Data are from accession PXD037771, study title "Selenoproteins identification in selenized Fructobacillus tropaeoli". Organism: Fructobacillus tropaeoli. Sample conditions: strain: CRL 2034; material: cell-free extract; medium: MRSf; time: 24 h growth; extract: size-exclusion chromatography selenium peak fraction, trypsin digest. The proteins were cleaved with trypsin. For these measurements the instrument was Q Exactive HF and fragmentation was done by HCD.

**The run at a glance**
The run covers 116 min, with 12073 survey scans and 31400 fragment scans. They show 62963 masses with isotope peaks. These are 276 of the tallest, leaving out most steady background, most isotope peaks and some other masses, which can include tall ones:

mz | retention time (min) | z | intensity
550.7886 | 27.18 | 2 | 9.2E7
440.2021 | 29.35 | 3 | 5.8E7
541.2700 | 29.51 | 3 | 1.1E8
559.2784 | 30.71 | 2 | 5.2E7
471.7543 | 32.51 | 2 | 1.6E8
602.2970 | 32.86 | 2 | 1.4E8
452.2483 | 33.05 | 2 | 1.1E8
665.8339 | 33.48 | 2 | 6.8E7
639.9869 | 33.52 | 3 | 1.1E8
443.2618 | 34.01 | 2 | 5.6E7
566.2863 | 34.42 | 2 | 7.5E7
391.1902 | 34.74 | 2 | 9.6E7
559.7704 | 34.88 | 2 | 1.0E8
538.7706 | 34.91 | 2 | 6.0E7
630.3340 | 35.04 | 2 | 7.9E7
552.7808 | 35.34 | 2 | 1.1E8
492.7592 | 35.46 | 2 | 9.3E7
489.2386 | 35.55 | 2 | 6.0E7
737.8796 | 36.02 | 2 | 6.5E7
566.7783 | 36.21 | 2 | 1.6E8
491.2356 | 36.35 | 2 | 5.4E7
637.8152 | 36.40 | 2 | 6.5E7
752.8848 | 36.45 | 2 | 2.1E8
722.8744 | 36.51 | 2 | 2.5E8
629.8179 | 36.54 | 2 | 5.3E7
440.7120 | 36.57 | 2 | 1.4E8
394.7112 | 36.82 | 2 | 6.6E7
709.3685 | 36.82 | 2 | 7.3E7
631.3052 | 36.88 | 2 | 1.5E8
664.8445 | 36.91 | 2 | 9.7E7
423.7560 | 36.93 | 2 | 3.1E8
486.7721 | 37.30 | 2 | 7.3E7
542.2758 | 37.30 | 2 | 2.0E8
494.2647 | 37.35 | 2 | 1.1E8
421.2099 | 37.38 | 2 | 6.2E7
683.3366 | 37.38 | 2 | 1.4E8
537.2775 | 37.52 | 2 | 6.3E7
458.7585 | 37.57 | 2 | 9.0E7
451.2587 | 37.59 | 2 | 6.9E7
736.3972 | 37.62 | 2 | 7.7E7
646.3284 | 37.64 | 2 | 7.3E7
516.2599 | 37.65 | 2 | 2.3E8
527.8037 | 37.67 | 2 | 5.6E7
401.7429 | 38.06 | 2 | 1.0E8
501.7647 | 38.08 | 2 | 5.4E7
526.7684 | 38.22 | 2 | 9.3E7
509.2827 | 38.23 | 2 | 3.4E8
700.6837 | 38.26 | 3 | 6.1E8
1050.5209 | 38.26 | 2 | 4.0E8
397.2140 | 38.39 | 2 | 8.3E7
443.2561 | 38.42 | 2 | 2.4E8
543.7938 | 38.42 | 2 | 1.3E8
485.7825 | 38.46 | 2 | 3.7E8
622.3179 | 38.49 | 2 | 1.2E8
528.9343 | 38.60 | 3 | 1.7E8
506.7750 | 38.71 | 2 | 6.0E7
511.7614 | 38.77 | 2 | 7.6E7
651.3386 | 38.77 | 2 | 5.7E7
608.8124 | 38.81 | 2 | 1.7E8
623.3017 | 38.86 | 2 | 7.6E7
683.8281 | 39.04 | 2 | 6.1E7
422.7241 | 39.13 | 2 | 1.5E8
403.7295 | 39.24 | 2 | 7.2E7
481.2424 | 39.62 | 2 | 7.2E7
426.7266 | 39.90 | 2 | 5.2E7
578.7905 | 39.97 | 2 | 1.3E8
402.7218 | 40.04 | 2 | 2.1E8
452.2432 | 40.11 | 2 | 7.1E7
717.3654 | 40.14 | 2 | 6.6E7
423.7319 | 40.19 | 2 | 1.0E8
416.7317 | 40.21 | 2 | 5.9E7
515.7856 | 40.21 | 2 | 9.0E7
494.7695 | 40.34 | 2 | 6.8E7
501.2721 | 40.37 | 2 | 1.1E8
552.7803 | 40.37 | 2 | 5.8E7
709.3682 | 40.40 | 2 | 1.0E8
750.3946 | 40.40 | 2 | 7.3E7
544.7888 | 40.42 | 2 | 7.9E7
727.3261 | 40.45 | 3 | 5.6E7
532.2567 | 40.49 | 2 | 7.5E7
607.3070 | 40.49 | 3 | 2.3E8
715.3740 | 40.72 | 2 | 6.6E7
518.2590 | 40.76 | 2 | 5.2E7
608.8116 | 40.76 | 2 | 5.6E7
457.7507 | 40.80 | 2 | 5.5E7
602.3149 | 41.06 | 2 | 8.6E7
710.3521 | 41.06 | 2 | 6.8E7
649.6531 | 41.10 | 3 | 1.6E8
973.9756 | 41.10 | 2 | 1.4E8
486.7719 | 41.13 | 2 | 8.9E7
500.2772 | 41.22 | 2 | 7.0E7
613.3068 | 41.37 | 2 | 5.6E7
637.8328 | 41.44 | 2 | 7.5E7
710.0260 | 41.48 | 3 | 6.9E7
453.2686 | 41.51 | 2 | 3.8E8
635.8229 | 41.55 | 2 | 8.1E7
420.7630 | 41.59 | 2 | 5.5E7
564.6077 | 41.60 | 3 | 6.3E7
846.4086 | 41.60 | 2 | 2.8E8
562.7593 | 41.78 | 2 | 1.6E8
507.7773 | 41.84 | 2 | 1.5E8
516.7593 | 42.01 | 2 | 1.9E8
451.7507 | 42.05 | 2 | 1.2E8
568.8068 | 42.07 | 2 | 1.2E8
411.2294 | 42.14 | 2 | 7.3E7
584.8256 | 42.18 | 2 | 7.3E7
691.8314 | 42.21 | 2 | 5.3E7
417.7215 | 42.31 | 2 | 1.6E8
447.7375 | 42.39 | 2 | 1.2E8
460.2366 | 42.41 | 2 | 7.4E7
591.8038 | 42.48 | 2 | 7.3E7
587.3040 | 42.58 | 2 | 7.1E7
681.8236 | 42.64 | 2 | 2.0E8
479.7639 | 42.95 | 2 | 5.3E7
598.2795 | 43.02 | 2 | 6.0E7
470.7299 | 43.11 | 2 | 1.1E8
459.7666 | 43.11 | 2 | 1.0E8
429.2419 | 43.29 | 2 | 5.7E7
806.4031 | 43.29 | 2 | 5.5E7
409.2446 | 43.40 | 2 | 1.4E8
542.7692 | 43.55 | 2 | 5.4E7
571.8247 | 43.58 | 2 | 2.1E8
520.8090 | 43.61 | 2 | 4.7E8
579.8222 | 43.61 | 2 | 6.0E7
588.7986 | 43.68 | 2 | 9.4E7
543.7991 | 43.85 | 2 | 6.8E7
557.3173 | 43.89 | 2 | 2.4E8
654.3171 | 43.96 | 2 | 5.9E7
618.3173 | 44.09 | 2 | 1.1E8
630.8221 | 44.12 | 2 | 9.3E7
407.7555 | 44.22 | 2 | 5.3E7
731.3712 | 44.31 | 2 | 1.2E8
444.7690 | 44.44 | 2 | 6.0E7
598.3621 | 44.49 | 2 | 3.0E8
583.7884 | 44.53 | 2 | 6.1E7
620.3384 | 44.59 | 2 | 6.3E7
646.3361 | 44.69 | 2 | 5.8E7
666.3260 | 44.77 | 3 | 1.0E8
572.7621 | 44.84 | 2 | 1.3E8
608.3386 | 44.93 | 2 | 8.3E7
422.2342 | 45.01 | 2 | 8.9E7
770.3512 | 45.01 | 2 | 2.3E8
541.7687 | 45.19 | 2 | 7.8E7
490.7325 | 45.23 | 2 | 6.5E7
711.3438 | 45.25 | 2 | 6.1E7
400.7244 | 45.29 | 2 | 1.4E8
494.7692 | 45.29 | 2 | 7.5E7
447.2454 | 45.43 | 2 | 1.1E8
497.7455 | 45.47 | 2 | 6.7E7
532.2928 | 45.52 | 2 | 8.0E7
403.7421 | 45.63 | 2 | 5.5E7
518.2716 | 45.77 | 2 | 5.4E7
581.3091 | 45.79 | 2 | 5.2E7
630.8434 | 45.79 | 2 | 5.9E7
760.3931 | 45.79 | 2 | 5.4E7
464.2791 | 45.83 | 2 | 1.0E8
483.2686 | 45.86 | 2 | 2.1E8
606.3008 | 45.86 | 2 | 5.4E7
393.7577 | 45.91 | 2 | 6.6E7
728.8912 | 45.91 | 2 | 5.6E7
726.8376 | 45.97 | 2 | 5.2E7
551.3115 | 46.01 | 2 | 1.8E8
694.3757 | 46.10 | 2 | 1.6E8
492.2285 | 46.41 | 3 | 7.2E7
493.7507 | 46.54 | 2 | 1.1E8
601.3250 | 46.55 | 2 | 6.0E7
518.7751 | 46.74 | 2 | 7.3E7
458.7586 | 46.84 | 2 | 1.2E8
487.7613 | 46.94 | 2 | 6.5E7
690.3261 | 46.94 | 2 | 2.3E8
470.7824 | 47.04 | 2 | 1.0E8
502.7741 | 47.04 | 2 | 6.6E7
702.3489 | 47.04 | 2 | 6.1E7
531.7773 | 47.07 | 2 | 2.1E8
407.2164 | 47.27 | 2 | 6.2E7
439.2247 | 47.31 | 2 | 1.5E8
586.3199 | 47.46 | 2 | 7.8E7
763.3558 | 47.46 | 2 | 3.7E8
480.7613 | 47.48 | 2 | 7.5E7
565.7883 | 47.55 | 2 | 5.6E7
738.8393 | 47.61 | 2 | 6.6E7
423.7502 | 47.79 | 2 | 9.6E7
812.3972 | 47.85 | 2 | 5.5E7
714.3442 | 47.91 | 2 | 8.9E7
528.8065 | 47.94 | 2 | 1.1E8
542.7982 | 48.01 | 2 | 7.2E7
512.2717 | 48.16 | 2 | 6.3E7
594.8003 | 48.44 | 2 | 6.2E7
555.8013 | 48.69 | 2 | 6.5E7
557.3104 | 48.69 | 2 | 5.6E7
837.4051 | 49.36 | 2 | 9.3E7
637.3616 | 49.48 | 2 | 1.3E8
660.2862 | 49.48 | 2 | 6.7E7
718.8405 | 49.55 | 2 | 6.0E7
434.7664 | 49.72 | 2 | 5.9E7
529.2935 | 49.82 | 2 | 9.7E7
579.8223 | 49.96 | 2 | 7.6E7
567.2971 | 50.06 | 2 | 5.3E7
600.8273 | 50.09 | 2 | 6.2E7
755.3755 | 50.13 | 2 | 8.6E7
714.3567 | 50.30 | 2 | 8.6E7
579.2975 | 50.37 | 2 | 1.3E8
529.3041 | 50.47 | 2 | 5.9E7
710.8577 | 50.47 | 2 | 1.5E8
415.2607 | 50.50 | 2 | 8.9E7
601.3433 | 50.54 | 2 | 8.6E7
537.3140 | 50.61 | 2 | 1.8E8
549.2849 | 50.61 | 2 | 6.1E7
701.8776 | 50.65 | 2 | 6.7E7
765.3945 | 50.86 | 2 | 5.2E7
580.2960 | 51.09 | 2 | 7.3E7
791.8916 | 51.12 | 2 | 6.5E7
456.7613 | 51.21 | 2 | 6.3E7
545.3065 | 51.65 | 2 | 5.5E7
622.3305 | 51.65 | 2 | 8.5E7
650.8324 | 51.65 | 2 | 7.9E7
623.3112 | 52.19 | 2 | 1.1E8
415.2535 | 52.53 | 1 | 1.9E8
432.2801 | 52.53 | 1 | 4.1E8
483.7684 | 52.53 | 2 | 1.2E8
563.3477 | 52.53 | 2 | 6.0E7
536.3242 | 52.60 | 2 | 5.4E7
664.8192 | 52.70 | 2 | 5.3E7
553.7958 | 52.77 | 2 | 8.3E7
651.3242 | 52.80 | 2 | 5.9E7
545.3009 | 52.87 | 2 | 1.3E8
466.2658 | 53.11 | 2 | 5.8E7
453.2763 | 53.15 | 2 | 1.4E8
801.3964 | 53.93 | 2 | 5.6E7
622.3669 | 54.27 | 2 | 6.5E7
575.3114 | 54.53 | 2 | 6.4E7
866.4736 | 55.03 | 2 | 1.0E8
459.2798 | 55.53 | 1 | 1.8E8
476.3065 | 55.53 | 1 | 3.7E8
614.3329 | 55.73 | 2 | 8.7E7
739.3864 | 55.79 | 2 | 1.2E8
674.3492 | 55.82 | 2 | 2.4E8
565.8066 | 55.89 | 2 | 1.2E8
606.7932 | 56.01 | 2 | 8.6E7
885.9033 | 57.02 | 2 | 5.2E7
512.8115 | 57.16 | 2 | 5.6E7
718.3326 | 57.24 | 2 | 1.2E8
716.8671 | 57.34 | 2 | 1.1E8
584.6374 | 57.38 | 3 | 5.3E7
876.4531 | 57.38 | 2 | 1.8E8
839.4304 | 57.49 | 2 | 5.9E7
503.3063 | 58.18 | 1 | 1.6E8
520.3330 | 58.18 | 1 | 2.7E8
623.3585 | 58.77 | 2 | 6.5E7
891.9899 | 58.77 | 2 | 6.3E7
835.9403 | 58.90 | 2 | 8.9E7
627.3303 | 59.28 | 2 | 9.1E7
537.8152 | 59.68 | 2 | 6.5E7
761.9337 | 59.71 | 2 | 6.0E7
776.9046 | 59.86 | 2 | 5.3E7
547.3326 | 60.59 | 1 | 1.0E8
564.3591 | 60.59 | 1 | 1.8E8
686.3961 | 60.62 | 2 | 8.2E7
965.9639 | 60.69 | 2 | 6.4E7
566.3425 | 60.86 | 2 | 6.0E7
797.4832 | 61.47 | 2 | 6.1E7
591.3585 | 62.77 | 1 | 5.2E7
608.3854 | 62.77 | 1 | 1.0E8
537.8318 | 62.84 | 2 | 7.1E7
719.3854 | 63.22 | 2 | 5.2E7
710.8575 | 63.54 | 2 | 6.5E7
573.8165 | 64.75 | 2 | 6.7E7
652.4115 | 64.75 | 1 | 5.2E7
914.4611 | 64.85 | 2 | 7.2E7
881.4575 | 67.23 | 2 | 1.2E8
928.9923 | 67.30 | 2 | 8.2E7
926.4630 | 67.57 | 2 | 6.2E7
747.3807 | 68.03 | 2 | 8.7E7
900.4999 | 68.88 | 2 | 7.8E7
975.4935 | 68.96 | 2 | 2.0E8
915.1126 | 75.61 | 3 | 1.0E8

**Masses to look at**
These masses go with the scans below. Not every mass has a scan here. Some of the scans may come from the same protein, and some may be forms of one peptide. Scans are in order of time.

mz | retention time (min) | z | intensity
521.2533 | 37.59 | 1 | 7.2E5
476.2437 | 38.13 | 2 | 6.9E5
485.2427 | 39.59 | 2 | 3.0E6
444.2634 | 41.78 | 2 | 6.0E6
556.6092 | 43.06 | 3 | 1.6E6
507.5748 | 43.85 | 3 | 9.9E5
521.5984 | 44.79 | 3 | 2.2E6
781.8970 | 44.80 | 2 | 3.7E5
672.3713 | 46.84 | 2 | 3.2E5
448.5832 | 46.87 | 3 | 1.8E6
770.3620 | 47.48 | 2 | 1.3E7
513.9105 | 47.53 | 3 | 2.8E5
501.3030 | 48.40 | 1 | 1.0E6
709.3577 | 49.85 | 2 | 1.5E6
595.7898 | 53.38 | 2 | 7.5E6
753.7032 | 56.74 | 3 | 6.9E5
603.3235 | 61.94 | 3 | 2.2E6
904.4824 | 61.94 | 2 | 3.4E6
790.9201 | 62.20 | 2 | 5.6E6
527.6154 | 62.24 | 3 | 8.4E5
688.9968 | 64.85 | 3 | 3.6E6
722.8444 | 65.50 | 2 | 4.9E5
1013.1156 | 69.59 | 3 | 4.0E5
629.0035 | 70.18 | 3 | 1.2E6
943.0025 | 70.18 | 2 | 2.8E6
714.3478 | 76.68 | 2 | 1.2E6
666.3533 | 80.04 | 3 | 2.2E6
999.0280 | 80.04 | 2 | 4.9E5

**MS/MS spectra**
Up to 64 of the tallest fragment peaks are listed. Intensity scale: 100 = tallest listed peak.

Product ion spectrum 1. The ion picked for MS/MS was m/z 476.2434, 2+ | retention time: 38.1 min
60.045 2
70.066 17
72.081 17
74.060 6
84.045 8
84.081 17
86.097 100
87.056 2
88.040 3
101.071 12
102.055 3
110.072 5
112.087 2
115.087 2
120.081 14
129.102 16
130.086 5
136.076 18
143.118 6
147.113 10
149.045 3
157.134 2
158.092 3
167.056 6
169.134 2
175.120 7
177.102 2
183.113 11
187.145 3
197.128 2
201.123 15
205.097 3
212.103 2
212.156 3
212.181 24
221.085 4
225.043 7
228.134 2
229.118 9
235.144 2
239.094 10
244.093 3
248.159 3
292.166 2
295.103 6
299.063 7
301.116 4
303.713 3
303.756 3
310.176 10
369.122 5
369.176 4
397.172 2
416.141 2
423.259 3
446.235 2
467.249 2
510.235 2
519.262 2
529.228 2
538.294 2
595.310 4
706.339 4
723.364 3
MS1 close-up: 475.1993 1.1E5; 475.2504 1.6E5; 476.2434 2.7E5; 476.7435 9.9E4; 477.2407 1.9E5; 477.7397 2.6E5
Identified fragments: 147.113 is y1, 310.176 is y2, 423.259 is y3, 538.294 is y4, 595.310 is y5, 723.364 is y6, 229.118 is b2, 529.228 is b5, 129.102 is y1-H2O, 130.086 is y1-NH3, 292.166 is y2-H2O, 706.339 is y6-NH3, 397.172 is b4-NH3, 201.123 is a2, 301.116 is int DQG, 416.141 is int DQGD, 84.045 is Imm-Q-NH3, 84.081 is Imm-K-NH3, 86.097 is Imm-L/I, 88.040 is Imm-D, 101.071 is Imm-Q, 136.076 is Imm-Y
Peptide call: LDQGDIYK (prob. 95%)
Protein: Methionine--tRNA ligase (metG, A0A3F3HG39)

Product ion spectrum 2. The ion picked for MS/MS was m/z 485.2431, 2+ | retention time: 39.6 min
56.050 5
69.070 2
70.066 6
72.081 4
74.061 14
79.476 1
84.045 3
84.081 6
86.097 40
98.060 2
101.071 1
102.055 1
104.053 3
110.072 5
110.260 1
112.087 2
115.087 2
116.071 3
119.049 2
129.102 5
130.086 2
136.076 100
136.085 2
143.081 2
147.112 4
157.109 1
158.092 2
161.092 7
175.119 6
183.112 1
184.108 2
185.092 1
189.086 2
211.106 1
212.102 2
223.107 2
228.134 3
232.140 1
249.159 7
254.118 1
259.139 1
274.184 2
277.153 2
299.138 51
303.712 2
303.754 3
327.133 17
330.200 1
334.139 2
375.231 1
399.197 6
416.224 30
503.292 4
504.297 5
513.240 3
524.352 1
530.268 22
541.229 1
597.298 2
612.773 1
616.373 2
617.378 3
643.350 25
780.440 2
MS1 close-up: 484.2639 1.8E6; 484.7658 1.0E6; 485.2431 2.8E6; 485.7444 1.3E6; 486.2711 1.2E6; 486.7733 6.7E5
Identified fragments: 175.119 is y1, 232.140 is y2, 416.224 is y4, 530.268 is y5, 643.350 is y6, 327.133 is b2, 157.109 is y1-H2O, 158.092 is y1-NH3, 399.197 is y4-NH3, 513.240 is y5-NH3, 299.138 is a2, 184.108 is int NP-CO, 185.092 is int PS, 212.102 is int NP, 228.134 is int IN, 249.159 is int YI-CO, 277.153 is int YI, 70.066 is Imm-P, 86.097 is Imm-L/I, 112.087 is Imm-R-NH3, 136.076 is Imm-Y
Peptide call: YYINPSGR (prob. 99%)
Protein: S-adenosylmethionine synthase (metK, A0A3F3H9U2)

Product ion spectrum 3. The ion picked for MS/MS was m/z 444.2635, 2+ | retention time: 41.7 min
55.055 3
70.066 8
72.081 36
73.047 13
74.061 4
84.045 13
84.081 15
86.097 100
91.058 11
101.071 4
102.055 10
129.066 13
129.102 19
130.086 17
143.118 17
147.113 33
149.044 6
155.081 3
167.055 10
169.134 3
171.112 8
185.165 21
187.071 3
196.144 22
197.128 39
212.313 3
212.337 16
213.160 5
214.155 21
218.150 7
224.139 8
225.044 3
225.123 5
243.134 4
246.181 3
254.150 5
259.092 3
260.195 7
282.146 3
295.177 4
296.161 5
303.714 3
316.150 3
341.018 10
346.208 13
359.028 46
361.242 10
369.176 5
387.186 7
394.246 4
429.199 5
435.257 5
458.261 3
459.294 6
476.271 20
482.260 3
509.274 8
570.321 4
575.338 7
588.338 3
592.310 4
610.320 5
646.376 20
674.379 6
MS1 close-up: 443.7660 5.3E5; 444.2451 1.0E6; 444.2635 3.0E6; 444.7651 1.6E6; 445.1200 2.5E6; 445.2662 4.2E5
Identified fragments: 147.113 is y1, 260.195 is y2, 361.242 is y3, 476.271 is y4, 575.338 is y5, 646.376 is y6, 129.102 is y1-H2O, 130.086 is y1-NH3, 458.261 is y4-H2O, 224.139 is b2-H2O, 225.123 is b2-NH3, 295.177 is b3-H2O, 296.161 is b3-NH3, 394.246 is b4-H2O, 509.274 is b5-H2O, 610.320 is b6-H2O, 101.071 is a1, 214.155 is a2, 435.257 is p-H2O 2+, 143.118 is int AV-CO, 171.112 is int AV, 316.150 is int VDT, 387.186 is int AVDT, 72.081 is Imm-V, 74.061 is Imm-T, 84.045 is Imm-Q-NH3, 84.081 is Imm-K-NH3, 86.097 is Imm-L/I
Peptide call: QIAVDTIK (prob. 99%)
Protein: S-adenosylmethionine synthase (metK, A0A3F3H9U2)
Another precursor seems to contribute: EGLEIGAAK (2+, m/z 444.25): 187.071 is b2, 218.150 is y2, 346.208 is y4, 429.199 is b4, 459.294 is y5, 588.338 is y6

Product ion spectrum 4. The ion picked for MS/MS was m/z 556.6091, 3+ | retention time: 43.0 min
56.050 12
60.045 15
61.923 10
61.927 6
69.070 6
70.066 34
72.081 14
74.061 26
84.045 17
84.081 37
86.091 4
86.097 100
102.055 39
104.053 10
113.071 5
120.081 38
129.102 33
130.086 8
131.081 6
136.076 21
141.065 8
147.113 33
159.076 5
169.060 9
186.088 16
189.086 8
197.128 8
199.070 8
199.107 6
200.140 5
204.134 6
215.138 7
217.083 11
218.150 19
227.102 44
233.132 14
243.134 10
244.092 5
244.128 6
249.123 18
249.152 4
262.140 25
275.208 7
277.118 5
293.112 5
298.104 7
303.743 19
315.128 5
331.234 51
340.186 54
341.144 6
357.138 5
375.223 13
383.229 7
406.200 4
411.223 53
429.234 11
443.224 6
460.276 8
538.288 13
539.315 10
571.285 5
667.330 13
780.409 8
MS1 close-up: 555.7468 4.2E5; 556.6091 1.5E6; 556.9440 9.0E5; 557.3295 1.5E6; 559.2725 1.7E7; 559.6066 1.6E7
Identified fragments: 147.113 is y1, 74.061 is y1 2+, 262.140 is y2, 375.223 is y3, 538.288 is y4, 667.330 is y5, 780.409 is y6, 200.140 is b2, 443.224 is b4, 571.285 is b6, 129.102 is y1-H2O, 130.086 is y1-NH3, 244.128 is y2-H2O, 249.123 is b5-NH3 2+, 315.128 is int ANE, 406.200 is int IEY, 60.045 is Imm-S, 84.045 is Imm-E-H2O, 84.081 is Imm-K-NH3, 86.097 is Imm-L/I, 102.055 is Imm-E, 136.076 is Imm-Y
Peptide call: KANEAGTSEIEYLDK (prob. 99%)
Protein: Methionine--tRNA ligase (metG, A0A3F3HG39)

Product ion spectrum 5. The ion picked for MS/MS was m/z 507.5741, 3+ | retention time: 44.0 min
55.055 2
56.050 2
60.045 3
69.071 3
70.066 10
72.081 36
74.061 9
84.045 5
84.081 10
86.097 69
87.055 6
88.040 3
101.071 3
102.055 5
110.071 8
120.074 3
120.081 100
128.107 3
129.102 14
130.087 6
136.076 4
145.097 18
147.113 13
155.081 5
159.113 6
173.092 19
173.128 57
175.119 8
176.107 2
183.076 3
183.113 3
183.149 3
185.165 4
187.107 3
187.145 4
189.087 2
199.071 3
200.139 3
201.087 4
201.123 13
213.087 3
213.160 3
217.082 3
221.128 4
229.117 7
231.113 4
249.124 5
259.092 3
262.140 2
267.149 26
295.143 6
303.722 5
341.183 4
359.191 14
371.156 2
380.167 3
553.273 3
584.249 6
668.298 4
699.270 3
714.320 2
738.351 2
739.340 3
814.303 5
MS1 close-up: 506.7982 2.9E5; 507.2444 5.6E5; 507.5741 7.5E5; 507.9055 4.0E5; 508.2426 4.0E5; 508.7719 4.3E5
Identified fragments: 147.113 is y1, 74.061 is y1 2+, 262.140 is y2, 359.191 is y3, 553.273 is y5, 668.298 is y6, 739.340 is y7, 295.143 is b2, 129.102 is y1-H2O, 130.087 is y1-NH3, 341.183 is y3-H2O, 267.149 is a2, 145.097 is int TA-CO, 155.081 is int TA-H2O, 159.113 is int SV-CO, 173.092 is int TA, 183.076 is int AE-H2O, 187.107 is int SV, 189.087 is int ES-CO, 199.071 is int ES-H2O, 201.087 is int AE, 213.087 is int PD, 217.082 is int ES, 221.128 is int FT-CO, 231.113 is int FT-H2O, 249.124 is int FT, 60.045 is Imm-S, 70.066 is Imm-P, 72.081 is Imm-V, 84.045 is Imm-E-H2O, 84.081 is Imm-K-NH3, 88.040 is Imm-D, 102.055 is Imm-E, 110.071 is Imm-H, 120.081 is Imm-F
Peptide call: FFTAESVAN(deam)GHPDK (prob. 40%)
Protein: S-adenosylmethionine synthase (metK, A0A3F3H9U2), if the peptide is right

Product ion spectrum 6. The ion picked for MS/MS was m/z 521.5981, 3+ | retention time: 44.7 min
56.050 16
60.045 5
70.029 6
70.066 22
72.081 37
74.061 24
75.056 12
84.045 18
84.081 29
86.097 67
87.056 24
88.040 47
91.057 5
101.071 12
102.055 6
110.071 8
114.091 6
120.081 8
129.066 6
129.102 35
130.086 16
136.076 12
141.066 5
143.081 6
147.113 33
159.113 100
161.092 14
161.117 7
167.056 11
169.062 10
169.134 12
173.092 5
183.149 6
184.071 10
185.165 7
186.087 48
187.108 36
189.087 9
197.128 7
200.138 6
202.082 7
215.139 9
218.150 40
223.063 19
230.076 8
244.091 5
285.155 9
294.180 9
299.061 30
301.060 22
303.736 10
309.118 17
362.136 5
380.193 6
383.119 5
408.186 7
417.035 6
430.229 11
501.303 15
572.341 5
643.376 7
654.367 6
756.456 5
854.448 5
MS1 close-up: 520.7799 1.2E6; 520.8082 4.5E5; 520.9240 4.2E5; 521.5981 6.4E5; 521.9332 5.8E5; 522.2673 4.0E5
Identified fragments: 147.113 is y1, 74.061 is y1 2+, 218.150 is y2, 430.229 is y4, 230.076 is b2, 129.102 is y1-H2O, 130.086 is y1-NH3, 200.138 is y2-H2O, 285.155 is y5-NH3 2+, 87.056 is a1, 202.082 is a2, 70.066 is Imm-P, 84.045 is Imm-E-H2O, 84.081 is Imm-K-NH3, 86.097 is Imm-L/I, 88.040 is Imm-D, 101.071 is Imm-Q, 102.055 is Imm-E, 136.076 is Imm-Y
Peptide call: NDQELTYLRPDAK (prob. 90%)
Protein: S-adenosylmethionine synthase (metK, A0A3F3H9U2)
Another precursor seems to contribute: GQVLAAPGSIK (2+, m/z 520.81): 186.087 is b2, 501.303 is y5, 572.341 is y6, 643.376 is y7, 756.456 is y8

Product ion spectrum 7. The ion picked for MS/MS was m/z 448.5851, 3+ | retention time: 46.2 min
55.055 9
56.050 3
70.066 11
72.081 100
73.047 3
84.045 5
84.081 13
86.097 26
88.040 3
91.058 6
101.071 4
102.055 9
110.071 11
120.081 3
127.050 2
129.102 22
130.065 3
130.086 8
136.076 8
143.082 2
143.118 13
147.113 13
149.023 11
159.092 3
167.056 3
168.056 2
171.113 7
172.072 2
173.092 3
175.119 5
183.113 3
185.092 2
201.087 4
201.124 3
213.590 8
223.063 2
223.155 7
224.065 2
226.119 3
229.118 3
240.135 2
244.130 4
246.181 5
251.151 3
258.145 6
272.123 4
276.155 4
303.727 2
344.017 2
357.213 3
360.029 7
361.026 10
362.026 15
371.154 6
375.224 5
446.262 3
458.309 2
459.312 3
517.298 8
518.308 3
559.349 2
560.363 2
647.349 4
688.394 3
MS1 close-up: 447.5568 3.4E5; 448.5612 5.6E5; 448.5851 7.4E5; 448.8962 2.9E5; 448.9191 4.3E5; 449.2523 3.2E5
Identified fragments: 147.113 is y1, 276.155 is y2, 375.224 is y3, 559.349 is y5, 688.394 is y6, 171.113 is b2, 129.102 is y1-H2O, 130.086 is y1-NH3, 258.145 is y2-H2O, 357.213 is y3-H2O, 143.118 is a2, 173.092 is int AE-CO, 201.087 is int AE, 201.124 is int VE-CO, 229.118 is int VE, 244.130 is int DK, 72.081 is Imm-V, 84.045 is Imm-E-H2O, 84.081 is Imm-K-NH3, 86.097 is Imm-L/I, 88.040 is Imm-D, 102.055 is Imm-E
Peptide call: VAEDKIEAIVEK (prob. 99%)
Protein: S-adenosylmethionine synthase (metK, A0A3F3H9U2)

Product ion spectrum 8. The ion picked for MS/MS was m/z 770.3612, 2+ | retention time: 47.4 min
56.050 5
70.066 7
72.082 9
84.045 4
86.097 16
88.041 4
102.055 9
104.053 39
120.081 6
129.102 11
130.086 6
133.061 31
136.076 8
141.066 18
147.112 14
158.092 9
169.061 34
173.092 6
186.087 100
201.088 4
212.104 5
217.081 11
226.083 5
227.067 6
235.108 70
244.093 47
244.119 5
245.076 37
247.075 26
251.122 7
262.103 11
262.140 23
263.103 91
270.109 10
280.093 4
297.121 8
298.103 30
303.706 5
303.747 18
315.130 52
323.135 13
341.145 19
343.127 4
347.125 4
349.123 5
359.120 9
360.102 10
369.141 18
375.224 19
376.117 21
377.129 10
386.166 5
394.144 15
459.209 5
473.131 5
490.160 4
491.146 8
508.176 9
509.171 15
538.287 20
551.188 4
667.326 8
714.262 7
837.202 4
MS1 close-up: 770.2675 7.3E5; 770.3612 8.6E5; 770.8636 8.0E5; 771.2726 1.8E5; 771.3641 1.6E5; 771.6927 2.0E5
Against scan 4, the neutral mass is about 128.10 Da lighter. Recurring here: scan 4's y1, y2, y3, y4 and y5. Shifted by that mass: that scan's b4 to 315.130 (b3 here).
Identified fragments: 147.112 is y1, 262.140 is y2, 375.224 is y3, 538.287 is y4, 667.326 is y5, 186.087 is b2, 315.130 is b3, 386.166 is b4, 129.102 is y1-H2O, 130.086 is y1-NH3, 169.061 is b2-NH3, 297.121 is b3-H2O, 298.103 is b3-NH3, 369.141 is b4-NH3, 158.092 is a2, 459.209 is int SEIE, 84.045 is Imm-E-H2O, 86.097 is Imm-L/I, 88.041 is Imm-D, 102.055 is Imm-E, 136.076 is Imm-Y
Peptide call: ANEAGTSEIEYLDK (prob. 99%)
Protein: Methionine--tRNA ligase (metG, A0A3F3HG39)

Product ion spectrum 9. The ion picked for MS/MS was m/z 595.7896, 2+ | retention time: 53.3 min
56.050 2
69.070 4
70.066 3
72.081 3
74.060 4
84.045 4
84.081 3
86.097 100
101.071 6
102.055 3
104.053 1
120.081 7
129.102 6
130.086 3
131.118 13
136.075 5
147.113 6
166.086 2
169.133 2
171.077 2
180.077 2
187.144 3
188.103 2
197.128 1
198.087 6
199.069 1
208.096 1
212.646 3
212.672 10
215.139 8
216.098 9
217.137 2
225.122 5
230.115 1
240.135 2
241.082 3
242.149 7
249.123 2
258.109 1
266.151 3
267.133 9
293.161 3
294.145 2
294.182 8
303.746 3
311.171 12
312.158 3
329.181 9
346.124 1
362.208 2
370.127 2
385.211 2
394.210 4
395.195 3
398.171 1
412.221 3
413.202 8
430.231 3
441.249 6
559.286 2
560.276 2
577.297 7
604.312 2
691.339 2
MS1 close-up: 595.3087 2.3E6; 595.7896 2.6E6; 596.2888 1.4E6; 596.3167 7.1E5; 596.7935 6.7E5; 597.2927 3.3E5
Identified fragments: 147.113 is y1, 294.182 is y2, 441.249 is y3, 604.312 is y4, 691.339 is y5, 242.149 is b2, 129.102 is y1-H2O, 130.086 is y1-NH3, 294.145 is y4-NH3 2+, 225.122 is b2-NH3, 230.115 is int QE-CO, 258.109 is int QE, 346.124 is int EES, 398.171 is int SYF, 84.045 is Imm-E-H2O, 84.081 is Imm-K-NH3, 86.097 is Imm-L/I, 101.071 is Imm-Q, 102.055 is Imm-E, 120.081 is Imm-F, 136.075 is Imm-Y
Peptide call: IQEESYFFK (prob. 99%)
Protein: Methionine--tRNA ligase (metG, A0A3F3HG39)

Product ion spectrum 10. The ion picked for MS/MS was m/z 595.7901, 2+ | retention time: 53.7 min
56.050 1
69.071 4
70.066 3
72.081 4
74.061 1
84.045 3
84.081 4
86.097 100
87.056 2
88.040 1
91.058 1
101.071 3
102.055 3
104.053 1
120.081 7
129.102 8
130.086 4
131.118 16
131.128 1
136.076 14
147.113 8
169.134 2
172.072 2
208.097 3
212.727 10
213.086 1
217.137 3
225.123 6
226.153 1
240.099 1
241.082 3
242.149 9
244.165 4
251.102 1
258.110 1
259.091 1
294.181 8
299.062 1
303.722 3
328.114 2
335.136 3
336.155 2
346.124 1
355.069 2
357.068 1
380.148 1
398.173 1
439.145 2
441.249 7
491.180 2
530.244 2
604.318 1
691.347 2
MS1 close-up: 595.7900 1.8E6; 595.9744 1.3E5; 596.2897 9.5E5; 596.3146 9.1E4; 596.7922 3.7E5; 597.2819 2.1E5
The same precursor as scan 9 and at about the same time. Shared peaks include scan 9's b2, y1, y2, y3, y4 and y5.
Identified fragments: 147.113 is y1, 294.181 is y2, 441.249 is y3, 604.318 is y4, 691.347 is y5, 242.149 is b2, 129.102 is y1-H2O, 130.086 is y1-NH3, 530.244 is y8-H2O 2+, 225.123 is b2-NH3, 240.099 is int QE-H2O, 241.082 is int EE-H2O, 251.102 is int SY, 258.110 is int QE, 259.091 is int EE, 328.114 is int EES-H2O, 346.124 is int EES, 380.148 is int ESY, 398.173 is int SYF, 84.045 is Imm-E-H2O, 84.081 is Imm-K-NH3, 86.097 is Imm-L/I, 101.071 is Imm-Q, 102.055 is Imm-E, 120.081 is Imm-F, 136.076 is Imm-Y
Peptide call: IQEESYFFK (prob. 99%)
Protein: Methionine--tRNA ligase (metG, A0A3F3HG39)

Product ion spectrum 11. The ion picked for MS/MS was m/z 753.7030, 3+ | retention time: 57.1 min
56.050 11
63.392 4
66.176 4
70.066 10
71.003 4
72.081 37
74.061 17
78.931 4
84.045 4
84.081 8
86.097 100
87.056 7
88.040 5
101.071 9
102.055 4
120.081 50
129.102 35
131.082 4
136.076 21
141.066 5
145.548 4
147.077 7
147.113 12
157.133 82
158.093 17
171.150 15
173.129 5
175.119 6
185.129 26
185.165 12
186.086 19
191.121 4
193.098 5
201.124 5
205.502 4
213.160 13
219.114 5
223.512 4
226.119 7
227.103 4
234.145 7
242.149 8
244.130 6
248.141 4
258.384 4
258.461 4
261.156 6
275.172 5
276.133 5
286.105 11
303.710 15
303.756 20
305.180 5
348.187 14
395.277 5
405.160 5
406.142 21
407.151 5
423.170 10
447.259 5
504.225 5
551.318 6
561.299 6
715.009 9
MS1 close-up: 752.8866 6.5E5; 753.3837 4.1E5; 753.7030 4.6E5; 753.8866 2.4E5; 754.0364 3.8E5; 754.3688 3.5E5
Identified fragments: 147.113 is y1, 74.061 is y1 2+, 261.156 is y2, 131.082 is y2 2+, 348.187 is y3, 447.259 is y4, 561.299 is y5, 185.129 is b2, 242.149 is b3, 129.102 is y1-H2O, 244.130 is y2-NH3, 157.133 is a2, 173.129 is int SI-CO, 201.124 is int SI, 227.103 is int PE, 70.066 is Imm-P, 72.081 is Imm-V, 84.045 is Imm-E-H2O, 84.081 is Imm-K-NH3, 86.097 is Imm-L/I, 87.056 is Imm-N, 88.040 is Imm-D, 102.055 is Imm-E, 120.081 is Imm-F, 136.076 is Imm-Y
Peptide call: AIGYDKPEFGFSADSINVSNK (prob. 90%)
Protein: S-adenosylmethionine synthase (metK, A0A3F3H9U2)

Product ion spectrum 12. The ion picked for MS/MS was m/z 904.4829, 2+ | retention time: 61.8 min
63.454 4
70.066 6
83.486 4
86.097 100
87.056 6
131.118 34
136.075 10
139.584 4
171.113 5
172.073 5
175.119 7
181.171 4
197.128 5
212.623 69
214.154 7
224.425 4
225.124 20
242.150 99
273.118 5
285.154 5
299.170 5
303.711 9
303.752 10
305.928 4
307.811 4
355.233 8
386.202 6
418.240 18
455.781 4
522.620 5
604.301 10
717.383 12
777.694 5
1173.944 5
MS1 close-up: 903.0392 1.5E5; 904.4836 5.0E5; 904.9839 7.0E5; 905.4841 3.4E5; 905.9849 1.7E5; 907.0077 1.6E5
Identified fragments: 175.119 is y1, 418.240 is y4, 604.301 is y6, 717.383 is y7, 242.150 is b2, 355.233 is b3, 225.124 is b2-NH3, 214.154 is a2, 171.113 is int LG, 172.073 is int GN, 273.118 is int GNT, 285.154 is int LGN, 299.170 is int QLG, 386.202 is int LGNT, 86.097 is Imm-L/I, 87.056 is Imm-N, 136.075 is Imm-Y
Peptide call: LQLGNTYTTVLADATAR (prob. 90%)
Protein: Methionine--tRNA ligase (metG, A0A3F3HG39)

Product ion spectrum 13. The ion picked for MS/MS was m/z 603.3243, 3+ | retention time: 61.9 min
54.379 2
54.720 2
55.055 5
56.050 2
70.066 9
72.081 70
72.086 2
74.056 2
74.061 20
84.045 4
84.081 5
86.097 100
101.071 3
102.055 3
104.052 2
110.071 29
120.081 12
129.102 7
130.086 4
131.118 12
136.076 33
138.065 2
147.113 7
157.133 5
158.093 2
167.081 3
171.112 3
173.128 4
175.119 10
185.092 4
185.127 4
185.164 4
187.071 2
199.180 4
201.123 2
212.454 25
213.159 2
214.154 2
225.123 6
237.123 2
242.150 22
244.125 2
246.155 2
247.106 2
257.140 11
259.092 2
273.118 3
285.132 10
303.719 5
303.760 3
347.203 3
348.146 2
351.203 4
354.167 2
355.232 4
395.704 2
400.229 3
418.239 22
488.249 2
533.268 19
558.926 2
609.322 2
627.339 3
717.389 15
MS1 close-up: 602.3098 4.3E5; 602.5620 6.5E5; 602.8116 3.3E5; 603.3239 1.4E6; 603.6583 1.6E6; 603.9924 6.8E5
Same neutral mass as scan 12, at another charge and at about the same time. The peaks in common include that scan's b2, b3, y1, y4 and y7.
Identified fragments: 175.119 is y1, 246.155 is y2, 347.203 is y3, 418.239 is y4, 533.268 is y5, 717.389 is y7, 242.150 is b2, 355.232 is b3, 627.339 is b6, 158.093 is y1-NH3, 400.229 is y4-H2O, 225.123 is b2-NH3, 214.154 is a2, 157.133 is int LA-CO, 171.112 is int LG, 173.128 is int TV-CO, 185.127 is int LA, 185.164 is int VL-CO, 187.071 is int AD, 201.123 is int TV, 213.159 is int VL, 273.118 is int GNT, 72.081 is Imm-V, 74.061 is Imm-T, 84.045 is Imm-Q-NH3, 86.097 is Imm-L/I, 101.071 is Imm-Q, 136.076 is Imm-Y
Peptide call: LQLGNTYTTVLADATAR (prob. 99%)
Protein: Methionine--tRNA ligase (metG, A0A3F3HG39)

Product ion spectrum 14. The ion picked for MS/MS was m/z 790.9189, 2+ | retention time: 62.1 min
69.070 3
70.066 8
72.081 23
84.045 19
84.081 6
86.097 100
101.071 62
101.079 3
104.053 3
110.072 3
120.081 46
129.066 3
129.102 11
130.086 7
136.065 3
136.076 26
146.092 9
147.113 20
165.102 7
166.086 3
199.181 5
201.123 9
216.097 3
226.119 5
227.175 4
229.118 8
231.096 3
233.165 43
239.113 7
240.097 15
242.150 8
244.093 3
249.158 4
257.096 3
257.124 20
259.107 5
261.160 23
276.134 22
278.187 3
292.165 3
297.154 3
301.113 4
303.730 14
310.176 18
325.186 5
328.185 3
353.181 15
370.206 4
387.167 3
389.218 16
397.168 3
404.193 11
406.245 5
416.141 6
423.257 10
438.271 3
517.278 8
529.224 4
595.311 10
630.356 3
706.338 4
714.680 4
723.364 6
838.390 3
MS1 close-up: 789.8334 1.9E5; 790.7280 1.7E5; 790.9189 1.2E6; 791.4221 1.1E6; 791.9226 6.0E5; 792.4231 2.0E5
Against scan 1, the neutral mass is about 629.35 Da heavier. Shared peaks include that scan's y1, y2, y3, y5 and y6.
Identified fragments: 147.113 is y1, 310.176 is y2, 423.257 is y3, 595.311 is y5, 723.364 is y6, 838.390 is y7, 261.160 is b2, 389.218 is b3, 517.278 is b4, 630.356 is b5, 129.102 is y1-H2O, 130.086 is y1-NH3, 292.165 is y2-H2O, 706.338 is y6-NH3, 353.181 is y6-H2O 2+, 233.165 is a2, 199.181 is int LL-CO, 201.123 is int LD-CO, 216.097 is int DQ-CO, 227.175 is int LL, 229.118 is int LD, 242.150 is int QL, 244.093 is int DQ, 257.124 is int QQ, 276.134 is int FQ, 301.113 is int DQG, 370.206 is int QQL, 404.193 is int FQQ, 416.141 is int DQGD, 84.045 is Imm-Q-NH3, 84.081 is Imm-K-NH3, 86.097 is Imm-L/I, 101.071 is Imm-Q, 120.081 is Imm-F, 136.076 is Imm-Y
Peptide call: IFQQLLDQGDIYK (prob. 99%)
Protein: Methionine--tRNA ligase (metG, A0A3F3HG39)

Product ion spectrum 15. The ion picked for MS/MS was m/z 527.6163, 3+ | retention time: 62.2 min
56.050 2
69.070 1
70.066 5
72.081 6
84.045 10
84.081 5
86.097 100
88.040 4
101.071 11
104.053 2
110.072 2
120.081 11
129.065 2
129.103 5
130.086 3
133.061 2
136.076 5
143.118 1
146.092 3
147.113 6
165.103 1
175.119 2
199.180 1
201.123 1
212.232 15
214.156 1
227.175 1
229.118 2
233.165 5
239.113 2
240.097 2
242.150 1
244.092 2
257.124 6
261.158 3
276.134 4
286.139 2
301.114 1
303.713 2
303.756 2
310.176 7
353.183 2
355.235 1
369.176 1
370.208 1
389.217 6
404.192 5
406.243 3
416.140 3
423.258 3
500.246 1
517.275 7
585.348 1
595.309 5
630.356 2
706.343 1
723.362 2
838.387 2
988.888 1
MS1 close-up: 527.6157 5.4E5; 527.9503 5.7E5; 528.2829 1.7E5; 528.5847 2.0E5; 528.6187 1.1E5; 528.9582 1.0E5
The same neutral mass as scan 14, at another charge and at about the same time. Shared peaks include that scan's b4, b5, y1, y2, y3, y5, y6 and y7.
Identified fragments: 147.113 is y1, 310.176 is y2, 423.258 is y3, 595.309 is y5, 723.362 is y6, 838.387 is y7, 261.158 is b2, 389.217 is b3, 517.275 is b4, 630.356 is b5, 129.103 is y1-H2O, 130.086 is y1-NH3, 706.343 is y6-NH3, 353.183 is y6-H2O 2+, 500.246 is b4-NH3, 233.165 is a2, 199.180 is int LL-CO, 201.123 is int LD-CO, 214.156 is int QL-CO, 227.175 is int LL, 229.118 is int LD, 242.150 is int QL, 244.092 is int DQ, 257.124 is int QQ, 276.134 is int FQ, 286.139 is int GDI, 301.114 is int DQG, 355.235 is int QLL, 370.208 is int QQL, 404.192 is int FQQ, 416.140 is int DQGD, 84.045 is Imm-Q-NH3, 84.081 is Imm-K-NH3, 86.097 is Imm-L/I, 88.040 is Imm-D, 101.071 is Imm-Q, 120.081 is Imm-F, 136.076 is Imm-Y
Peptide call: IFQQLLDQGDIYK (prob. 99%)
Protein: Methionine--tRNA ligase (metG, A0A3F3HG39)

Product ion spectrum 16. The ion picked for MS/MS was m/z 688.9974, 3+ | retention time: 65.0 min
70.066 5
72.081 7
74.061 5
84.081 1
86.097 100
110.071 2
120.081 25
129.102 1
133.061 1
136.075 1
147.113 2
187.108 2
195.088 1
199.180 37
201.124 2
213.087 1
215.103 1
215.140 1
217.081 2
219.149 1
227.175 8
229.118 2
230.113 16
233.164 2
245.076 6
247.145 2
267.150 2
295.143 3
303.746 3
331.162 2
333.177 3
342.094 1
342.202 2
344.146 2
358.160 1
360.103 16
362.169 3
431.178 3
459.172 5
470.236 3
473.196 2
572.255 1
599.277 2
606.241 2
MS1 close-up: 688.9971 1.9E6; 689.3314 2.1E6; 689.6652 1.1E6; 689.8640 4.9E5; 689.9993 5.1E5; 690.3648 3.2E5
Identified fragments: 147.113 is y1, 74.061 is y1 2+, 333.177 is y3, 470.236 is y4, 599.277 is y5, 227.175 is b2, 342.202 is b3, 129.102 is y1-H2O, 199.180 is a2, 187.108 is int DV-CO, 195.088 is int HG, 201.124 is int LD-CO, 215.103 is int DV, 215.140 is int LT, 217.081 is int TD, 219.149 is int VF-CO, 229.118 is int LD, 245.076 is int DE, 247.145 is int VF, 267.150 is int FF-CO, 295.143 is int FF, 342.094 is int DED-H2O, 344.146 is int EDV, 358.160 is int LDE, 360.103 is int DED, 362.169 is int DVF, 459.172 is int DEDV, 72.081 is Imm-V, 84.081 is Imm-K-NH3, 86.097 is Imm-L/I, 110.071 is Imm-H, 120.081 is Imm-F
Peptide call: LLDEDVFFLTGTDEHGEK (prob. 90%)
Protein: Methionine--tRNA ligase (metG, A0A3F3HG39)

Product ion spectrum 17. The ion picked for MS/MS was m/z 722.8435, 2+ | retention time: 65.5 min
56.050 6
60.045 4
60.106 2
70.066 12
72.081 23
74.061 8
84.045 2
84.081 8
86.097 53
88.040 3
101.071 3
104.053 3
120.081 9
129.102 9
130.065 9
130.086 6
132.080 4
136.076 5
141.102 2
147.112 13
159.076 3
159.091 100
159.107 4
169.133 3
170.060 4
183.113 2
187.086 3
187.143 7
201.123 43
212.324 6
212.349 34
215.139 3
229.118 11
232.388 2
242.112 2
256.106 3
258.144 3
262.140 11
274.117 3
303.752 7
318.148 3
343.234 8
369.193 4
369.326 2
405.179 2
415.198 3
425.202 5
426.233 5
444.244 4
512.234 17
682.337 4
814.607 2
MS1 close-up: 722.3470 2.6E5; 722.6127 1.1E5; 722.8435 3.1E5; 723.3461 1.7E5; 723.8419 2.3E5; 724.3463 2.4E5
Identified fragments: 147.112 is y1, 262.140 is y2, 425.202 is y3, 512.234 is y4, 682.337 is y6, 229.118 is b2, 415.198 is b3, 129.102 is y1-H2O, 130.086 is y1-NH3, 88.040 is a1, 201.123 is a2, 256.106 is int WS-H2O, 258.144 is int GIS, 274.117 is int WS, 318.148 is int LM(ox)G, 405.179 is int SLM(ox)G, 60.045 is Imm-S, 84.081 is Imm-K-NH3, 86.097 is Imm-L/I, 104.053 is Imm-M, 136.076 is Imm-Y, 159.091 is Imm-W
Peptide call: DLWSLM(ox)GISYDK isolated at M+1 (prob. 99%)
Protein: Methionine--tRNA ligase (metG, A0A3F3HG39)

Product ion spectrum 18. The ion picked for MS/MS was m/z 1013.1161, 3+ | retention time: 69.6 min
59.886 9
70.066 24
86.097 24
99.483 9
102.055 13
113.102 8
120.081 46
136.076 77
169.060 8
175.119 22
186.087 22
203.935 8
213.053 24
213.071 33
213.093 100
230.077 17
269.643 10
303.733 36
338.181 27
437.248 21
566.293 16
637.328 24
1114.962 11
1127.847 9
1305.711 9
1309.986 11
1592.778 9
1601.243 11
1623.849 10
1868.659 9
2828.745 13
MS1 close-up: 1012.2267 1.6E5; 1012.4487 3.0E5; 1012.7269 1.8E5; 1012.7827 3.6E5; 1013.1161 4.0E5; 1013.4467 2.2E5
Identified fragments: 175.119 is y1, 338.181 is y2, 437.248 is y3, 566.293 is y4, 637.328 is y5, 186.087 is b2, 169.060 is b2-NH3, 86.097 is Imm-L/I, 102.055 is Imm-E, 120.081 is Imm-F, 136.076 is Imm-Y
Peptide call: GQYEGWYSVSDEEYFTESQLAEVYR isolated at M+2 (prob. 90%)
Protein: Methionine--tRNA ligase (metG, A0A3F3HG39)

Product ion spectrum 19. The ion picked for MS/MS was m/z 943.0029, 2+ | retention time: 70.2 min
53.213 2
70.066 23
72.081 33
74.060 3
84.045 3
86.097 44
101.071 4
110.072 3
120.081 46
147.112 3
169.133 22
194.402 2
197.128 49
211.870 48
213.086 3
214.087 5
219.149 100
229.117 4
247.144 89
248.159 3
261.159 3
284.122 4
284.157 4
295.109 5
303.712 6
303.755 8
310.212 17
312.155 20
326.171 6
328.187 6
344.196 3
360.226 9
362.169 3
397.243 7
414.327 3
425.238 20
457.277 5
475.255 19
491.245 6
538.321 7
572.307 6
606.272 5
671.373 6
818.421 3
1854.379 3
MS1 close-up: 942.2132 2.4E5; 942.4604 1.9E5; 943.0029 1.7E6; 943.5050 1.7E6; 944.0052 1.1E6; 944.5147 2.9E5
Identified fragments: 147.112 is y1, 248.159 is y2, 491.245 is y4, 606.272 is y5, 818.421 is y7, 247.144 is b2, 360.226 is b3, 475.255 is b4, 572.307 is b5, 671.373 is b6, 219.149 is a2, 169.133 is int PV-CO, 197.128 is int PV, 213.086 is int DP, 229.117 is int ID, 284.122 is int PAN(deam), 310.212 is int PVL, 312.155 is int DPV, 326.171 is int IDP, 328.187 is int VID, 425.238 is int VIDP, 70.066 is Imm-P, 72.081 is Imm-V, 74.060 is Imm-T, 84.045 is Imm-Q-NH3, 86.097 is Imm-L/I, 101.071 is Imm-Q, 120.081 is Imm-F
Peptide call: FVIDPVLPAN(deam)LVDDQTK (prob. 90%)
Protein: S-adenosylmethionine synthase (metK, A0A3F3H9U2)

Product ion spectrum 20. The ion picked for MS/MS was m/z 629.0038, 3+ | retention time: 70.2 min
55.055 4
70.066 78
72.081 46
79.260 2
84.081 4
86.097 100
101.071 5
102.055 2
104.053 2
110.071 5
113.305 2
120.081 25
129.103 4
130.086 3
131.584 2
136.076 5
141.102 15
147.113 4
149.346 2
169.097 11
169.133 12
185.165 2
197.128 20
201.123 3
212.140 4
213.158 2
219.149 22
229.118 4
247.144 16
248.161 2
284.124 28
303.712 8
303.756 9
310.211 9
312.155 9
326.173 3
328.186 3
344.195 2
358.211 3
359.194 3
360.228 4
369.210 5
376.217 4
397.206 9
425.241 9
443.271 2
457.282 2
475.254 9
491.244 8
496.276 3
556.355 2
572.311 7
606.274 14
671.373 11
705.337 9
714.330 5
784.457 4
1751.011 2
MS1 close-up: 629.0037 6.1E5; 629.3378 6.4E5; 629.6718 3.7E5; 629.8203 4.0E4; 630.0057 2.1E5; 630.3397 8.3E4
The same neutral mass as scan 19, in a different charge state and at about the same time. Recurring here: that scan's b3, b4, b5, b6, y1, y2, y4 and y5.
Identified fragments: 147.113 is y1, 248.161 is y2, 376.217 is y3, 491.244 is y4, 606.274 is y5, 705.337 is y6, 247.144 is b2, 360.228 is b3, 475.254 is b4, 572.311 is b5, 671.373 is b6, 784.457 is b7, 129.103 is y1-H2O, 130.086 is y1-NH3, 358.211 is y3-H2O, 359.194 is y3-NH3, 219.149 is a2, 141.102 is int PA-CO, 169.097 is int PA, 169.133 is int PV-CO, 185.165 is int VI-CO, 197.128 is int PV, 201.123 is int ID-CO, 213.158 is int VI, 229.118 is int ID, 284.124 is int PAN(deam), 310.211 is int PVL, 312.155 is int DPV, 326.173 is int IDP, 328.186 is int VID, 397.206 is int LPAN(deam), 425.241 is int VIDP, 496.276 is int PAN(deam)LV, 70.066 is Imm-P, 72.081 is Imm-V, 84.081 is Imm-K-NH3, 86.097 is Imm-L/I, 101.071 is Imm-Q, 120.081 is Imm-F
Peptide call: FVIDPVLPAN(deam)LVDDQTK (prob. 90%)
Protein: S-adenosylmethionine synthase (metK, A0A3F3H9U2)

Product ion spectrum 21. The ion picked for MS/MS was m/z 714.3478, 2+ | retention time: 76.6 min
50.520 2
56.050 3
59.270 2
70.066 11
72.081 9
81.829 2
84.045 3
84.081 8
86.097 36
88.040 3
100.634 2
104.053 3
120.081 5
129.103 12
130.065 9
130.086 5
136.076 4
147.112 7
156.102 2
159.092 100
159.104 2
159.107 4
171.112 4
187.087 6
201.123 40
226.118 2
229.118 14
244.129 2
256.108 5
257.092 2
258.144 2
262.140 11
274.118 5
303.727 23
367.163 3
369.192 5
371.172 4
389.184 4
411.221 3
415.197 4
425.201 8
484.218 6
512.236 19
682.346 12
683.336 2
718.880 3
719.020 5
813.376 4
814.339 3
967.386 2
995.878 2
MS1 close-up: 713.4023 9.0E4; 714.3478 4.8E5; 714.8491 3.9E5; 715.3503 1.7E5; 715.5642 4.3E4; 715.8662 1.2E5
Identified fragments: 147.112 is y1, 262.140 is y2, 425.201 is y3, 512.236 is y4, 682.346 is y6, 813.376 is y7, 229.118 is b2, 415.197 is b3, 129.103 is y1-H2O, 130.086 is y1-NH3, 244.129 is y2-H2O, 484.218 is b4-H2O, 88.040 is a1, 201.123 is a2, 171.112 is int GI, 256.108 is int WS-H2O, 258.144 is int GIS, 274.118 is int WS, 389.184 is int SLMG, 84.081 is Imm-K-NH3, 86.097 is Imm-L/I, 104.053 is Imm-M, 136.076 is Imm-Y, 159.092 is Imm-W
Peptide call: DLWSLMGISYDK (prob. 99%)
Protein: Methionine--tRNA ligase (metG, A0A3F3HG39)

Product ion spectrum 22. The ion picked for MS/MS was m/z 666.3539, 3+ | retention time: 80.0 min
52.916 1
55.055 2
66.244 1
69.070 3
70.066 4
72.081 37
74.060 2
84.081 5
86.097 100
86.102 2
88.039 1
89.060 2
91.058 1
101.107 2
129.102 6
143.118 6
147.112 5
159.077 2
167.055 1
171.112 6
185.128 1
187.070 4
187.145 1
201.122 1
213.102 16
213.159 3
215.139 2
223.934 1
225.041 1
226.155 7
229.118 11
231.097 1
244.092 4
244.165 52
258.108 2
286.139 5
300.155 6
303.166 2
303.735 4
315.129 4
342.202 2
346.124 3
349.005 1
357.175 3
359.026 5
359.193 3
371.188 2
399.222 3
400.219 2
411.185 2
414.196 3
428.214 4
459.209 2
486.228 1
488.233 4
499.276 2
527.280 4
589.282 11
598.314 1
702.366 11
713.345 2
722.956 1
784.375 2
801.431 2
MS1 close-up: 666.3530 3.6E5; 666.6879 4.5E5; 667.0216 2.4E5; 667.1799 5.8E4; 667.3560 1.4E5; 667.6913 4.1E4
Identified fragments: 147.112 is y1, 74.060 is y1 2+, 244.165 is y2, 359.193 is y3, 488.233 is y4, 589.282 is y5, 702.366 is y6, 801.431 is y7, 171.112 is b2, 286.139 is b3, 414.196 is b4, 527.280 is b5, 598.314 is b6, 713.345 is b7, 784.375 is b8, 129.102 is y1-H2O, 226.155 is y2-H2O, 143.118 is a2, 159.077 is int AD-CO, 185.128 is int IA, 187.070 is int AD, 187.145 is int LT-CO, 201.122 is int LD-CO, 213.159 is int VL, 215.139 is int LT, 229.118 is int LD, 231.097 is int TE, 244.092 is int DQ, 258.108 is int ADA, 300.155 is int IAD, 315.129 is int ADQ, 342.202 is int ILD, 346.124 is int TED, 357.175 is int DQI, 371.188 is int IADA, 399.222 is int LDAV, 428.214 is int ADQI, 459.209 is int LTED, 70.066 is Imm-P, 72.081 is Imm-V, 84.081 is Imm-K-NH3, 86.097 is Imm-L/I, 88.039 is Imm-D, 101.107 is Imm-K
Peptide call: VADQIADAILDAVLTEDPK (prob. 99%)
Protein: a variant or close relative of S-adenosylmethionine synthase (metK, A0A3F3H9U2)

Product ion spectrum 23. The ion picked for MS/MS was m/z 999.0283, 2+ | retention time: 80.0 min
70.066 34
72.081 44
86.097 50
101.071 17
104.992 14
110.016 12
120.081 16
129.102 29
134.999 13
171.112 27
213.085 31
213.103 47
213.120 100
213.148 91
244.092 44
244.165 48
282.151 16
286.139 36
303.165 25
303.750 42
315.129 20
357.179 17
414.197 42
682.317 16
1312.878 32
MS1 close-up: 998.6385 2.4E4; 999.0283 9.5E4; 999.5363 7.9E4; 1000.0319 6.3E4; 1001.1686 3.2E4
Same neutral mass as scan 22, in a different charge state and at about the same time. The peaks in common include that scan's b2, b3, b4 and y2.
Identified fragments: 244.165 is y2, 171.112 is b2, 286.139 is b3, 414.197 is b4, 129.102 is y1-H2O, 315.129 is int ADQ, 357.179 is int DQI, 70.066 is Imm-P, 72.081 is Imm-V, 86.097 is Imm-L/I, 101.071 is Imm-Q
Peptide call: VADQIADAILDAVLTEDPK (prob. 60%)
Protein: a variant or close relative of S-adenosylmethionine synthase (metK, A0A3F3H9U2), if the peptide is right

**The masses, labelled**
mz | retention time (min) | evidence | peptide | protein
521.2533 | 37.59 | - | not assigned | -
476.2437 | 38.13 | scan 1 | LDQGDIYK | metG
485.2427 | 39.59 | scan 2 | YYINPSGR | metK
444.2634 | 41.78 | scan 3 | QIAVDTIK | metK
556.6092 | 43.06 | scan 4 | KANEAGTSEIEYLDK | metG
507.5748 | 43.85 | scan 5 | FFTAESVAN(deam)GHPDK (only a guess) | metK, if the peptide is right
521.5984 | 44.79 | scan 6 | NDQELTYLRPDAK | metK
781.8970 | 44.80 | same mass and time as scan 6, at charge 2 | NDQELTYLRPDAK | metK
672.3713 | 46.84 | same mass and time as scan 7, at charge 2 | VAEDKIEAIVEK | metK
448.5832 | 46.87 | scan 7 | VAEDKIEAIVEK | metK
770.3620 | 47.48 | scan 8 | ANEAGTSEIEYLDK | metG
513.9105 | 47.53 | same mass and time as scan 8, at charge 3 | ANEAGTSEIEYLDK | metG
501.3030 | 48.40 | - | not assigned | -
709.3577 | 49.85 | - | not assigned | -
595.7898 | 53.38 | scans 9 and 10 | IQEESYFFK | metG
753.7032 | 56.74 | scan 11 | AIGYDKPEFGFSADSINVSNK | metK
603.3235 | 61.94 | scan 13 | LQLGNTYTTVLADATAR | metG
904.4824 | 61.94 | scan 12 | LQLGNTYTTVLADATAR | metG
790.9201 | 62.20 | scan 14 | IFQQLLDQGDIYK | metG
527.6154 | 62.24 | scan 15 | IFQQLLDQGDIYK | metG
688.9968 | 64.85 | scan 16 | LLDEDVFFLTGTDEHGEK | metG
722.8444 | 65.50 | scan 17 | DLWSLM(ox)GISYDK isolated at M+1 | metG
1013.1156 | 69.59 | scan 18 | GQYEGWYSVSDEEYFTESQLAEVYR isolated at M+2 | metG
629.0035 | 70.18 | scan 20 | FVIDPVLPAN(deam)LVDDQTK | metK
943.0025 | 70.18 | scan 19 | FVIDPVLPAN(deam)LVDDQTK | metK
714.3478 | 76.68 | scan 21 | DLWSLMGISYDK | metG
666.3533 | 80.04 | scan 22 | VADQIADAILDAVLTEDPK | a variant or close relative of metK
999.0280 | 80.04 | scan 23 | VADQIADAILDAVLTEDPK (uncertain) | a variant or close relative of metK, if the peptide is right

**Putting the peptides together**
- Scans 1, 4, 8, 9, 10, 12, 13, 14, 15, 16, 17, 18 and 21: 9 peptides of Methionine--tRNA ligase (metG, A0A3F3HG39). These scans cover residues 20-36, 40-57, 61-75, 82-93, 109-146 and 166-174 of its 680 residues.
- Scans 2, 3, 6, 7, 11, 19, 20 and 22: 7 peptides of S-adenosylmethionine synthase (metK, A0A3F3H9U2) or of its close relatives. Scans 5 and 23 may belong here too.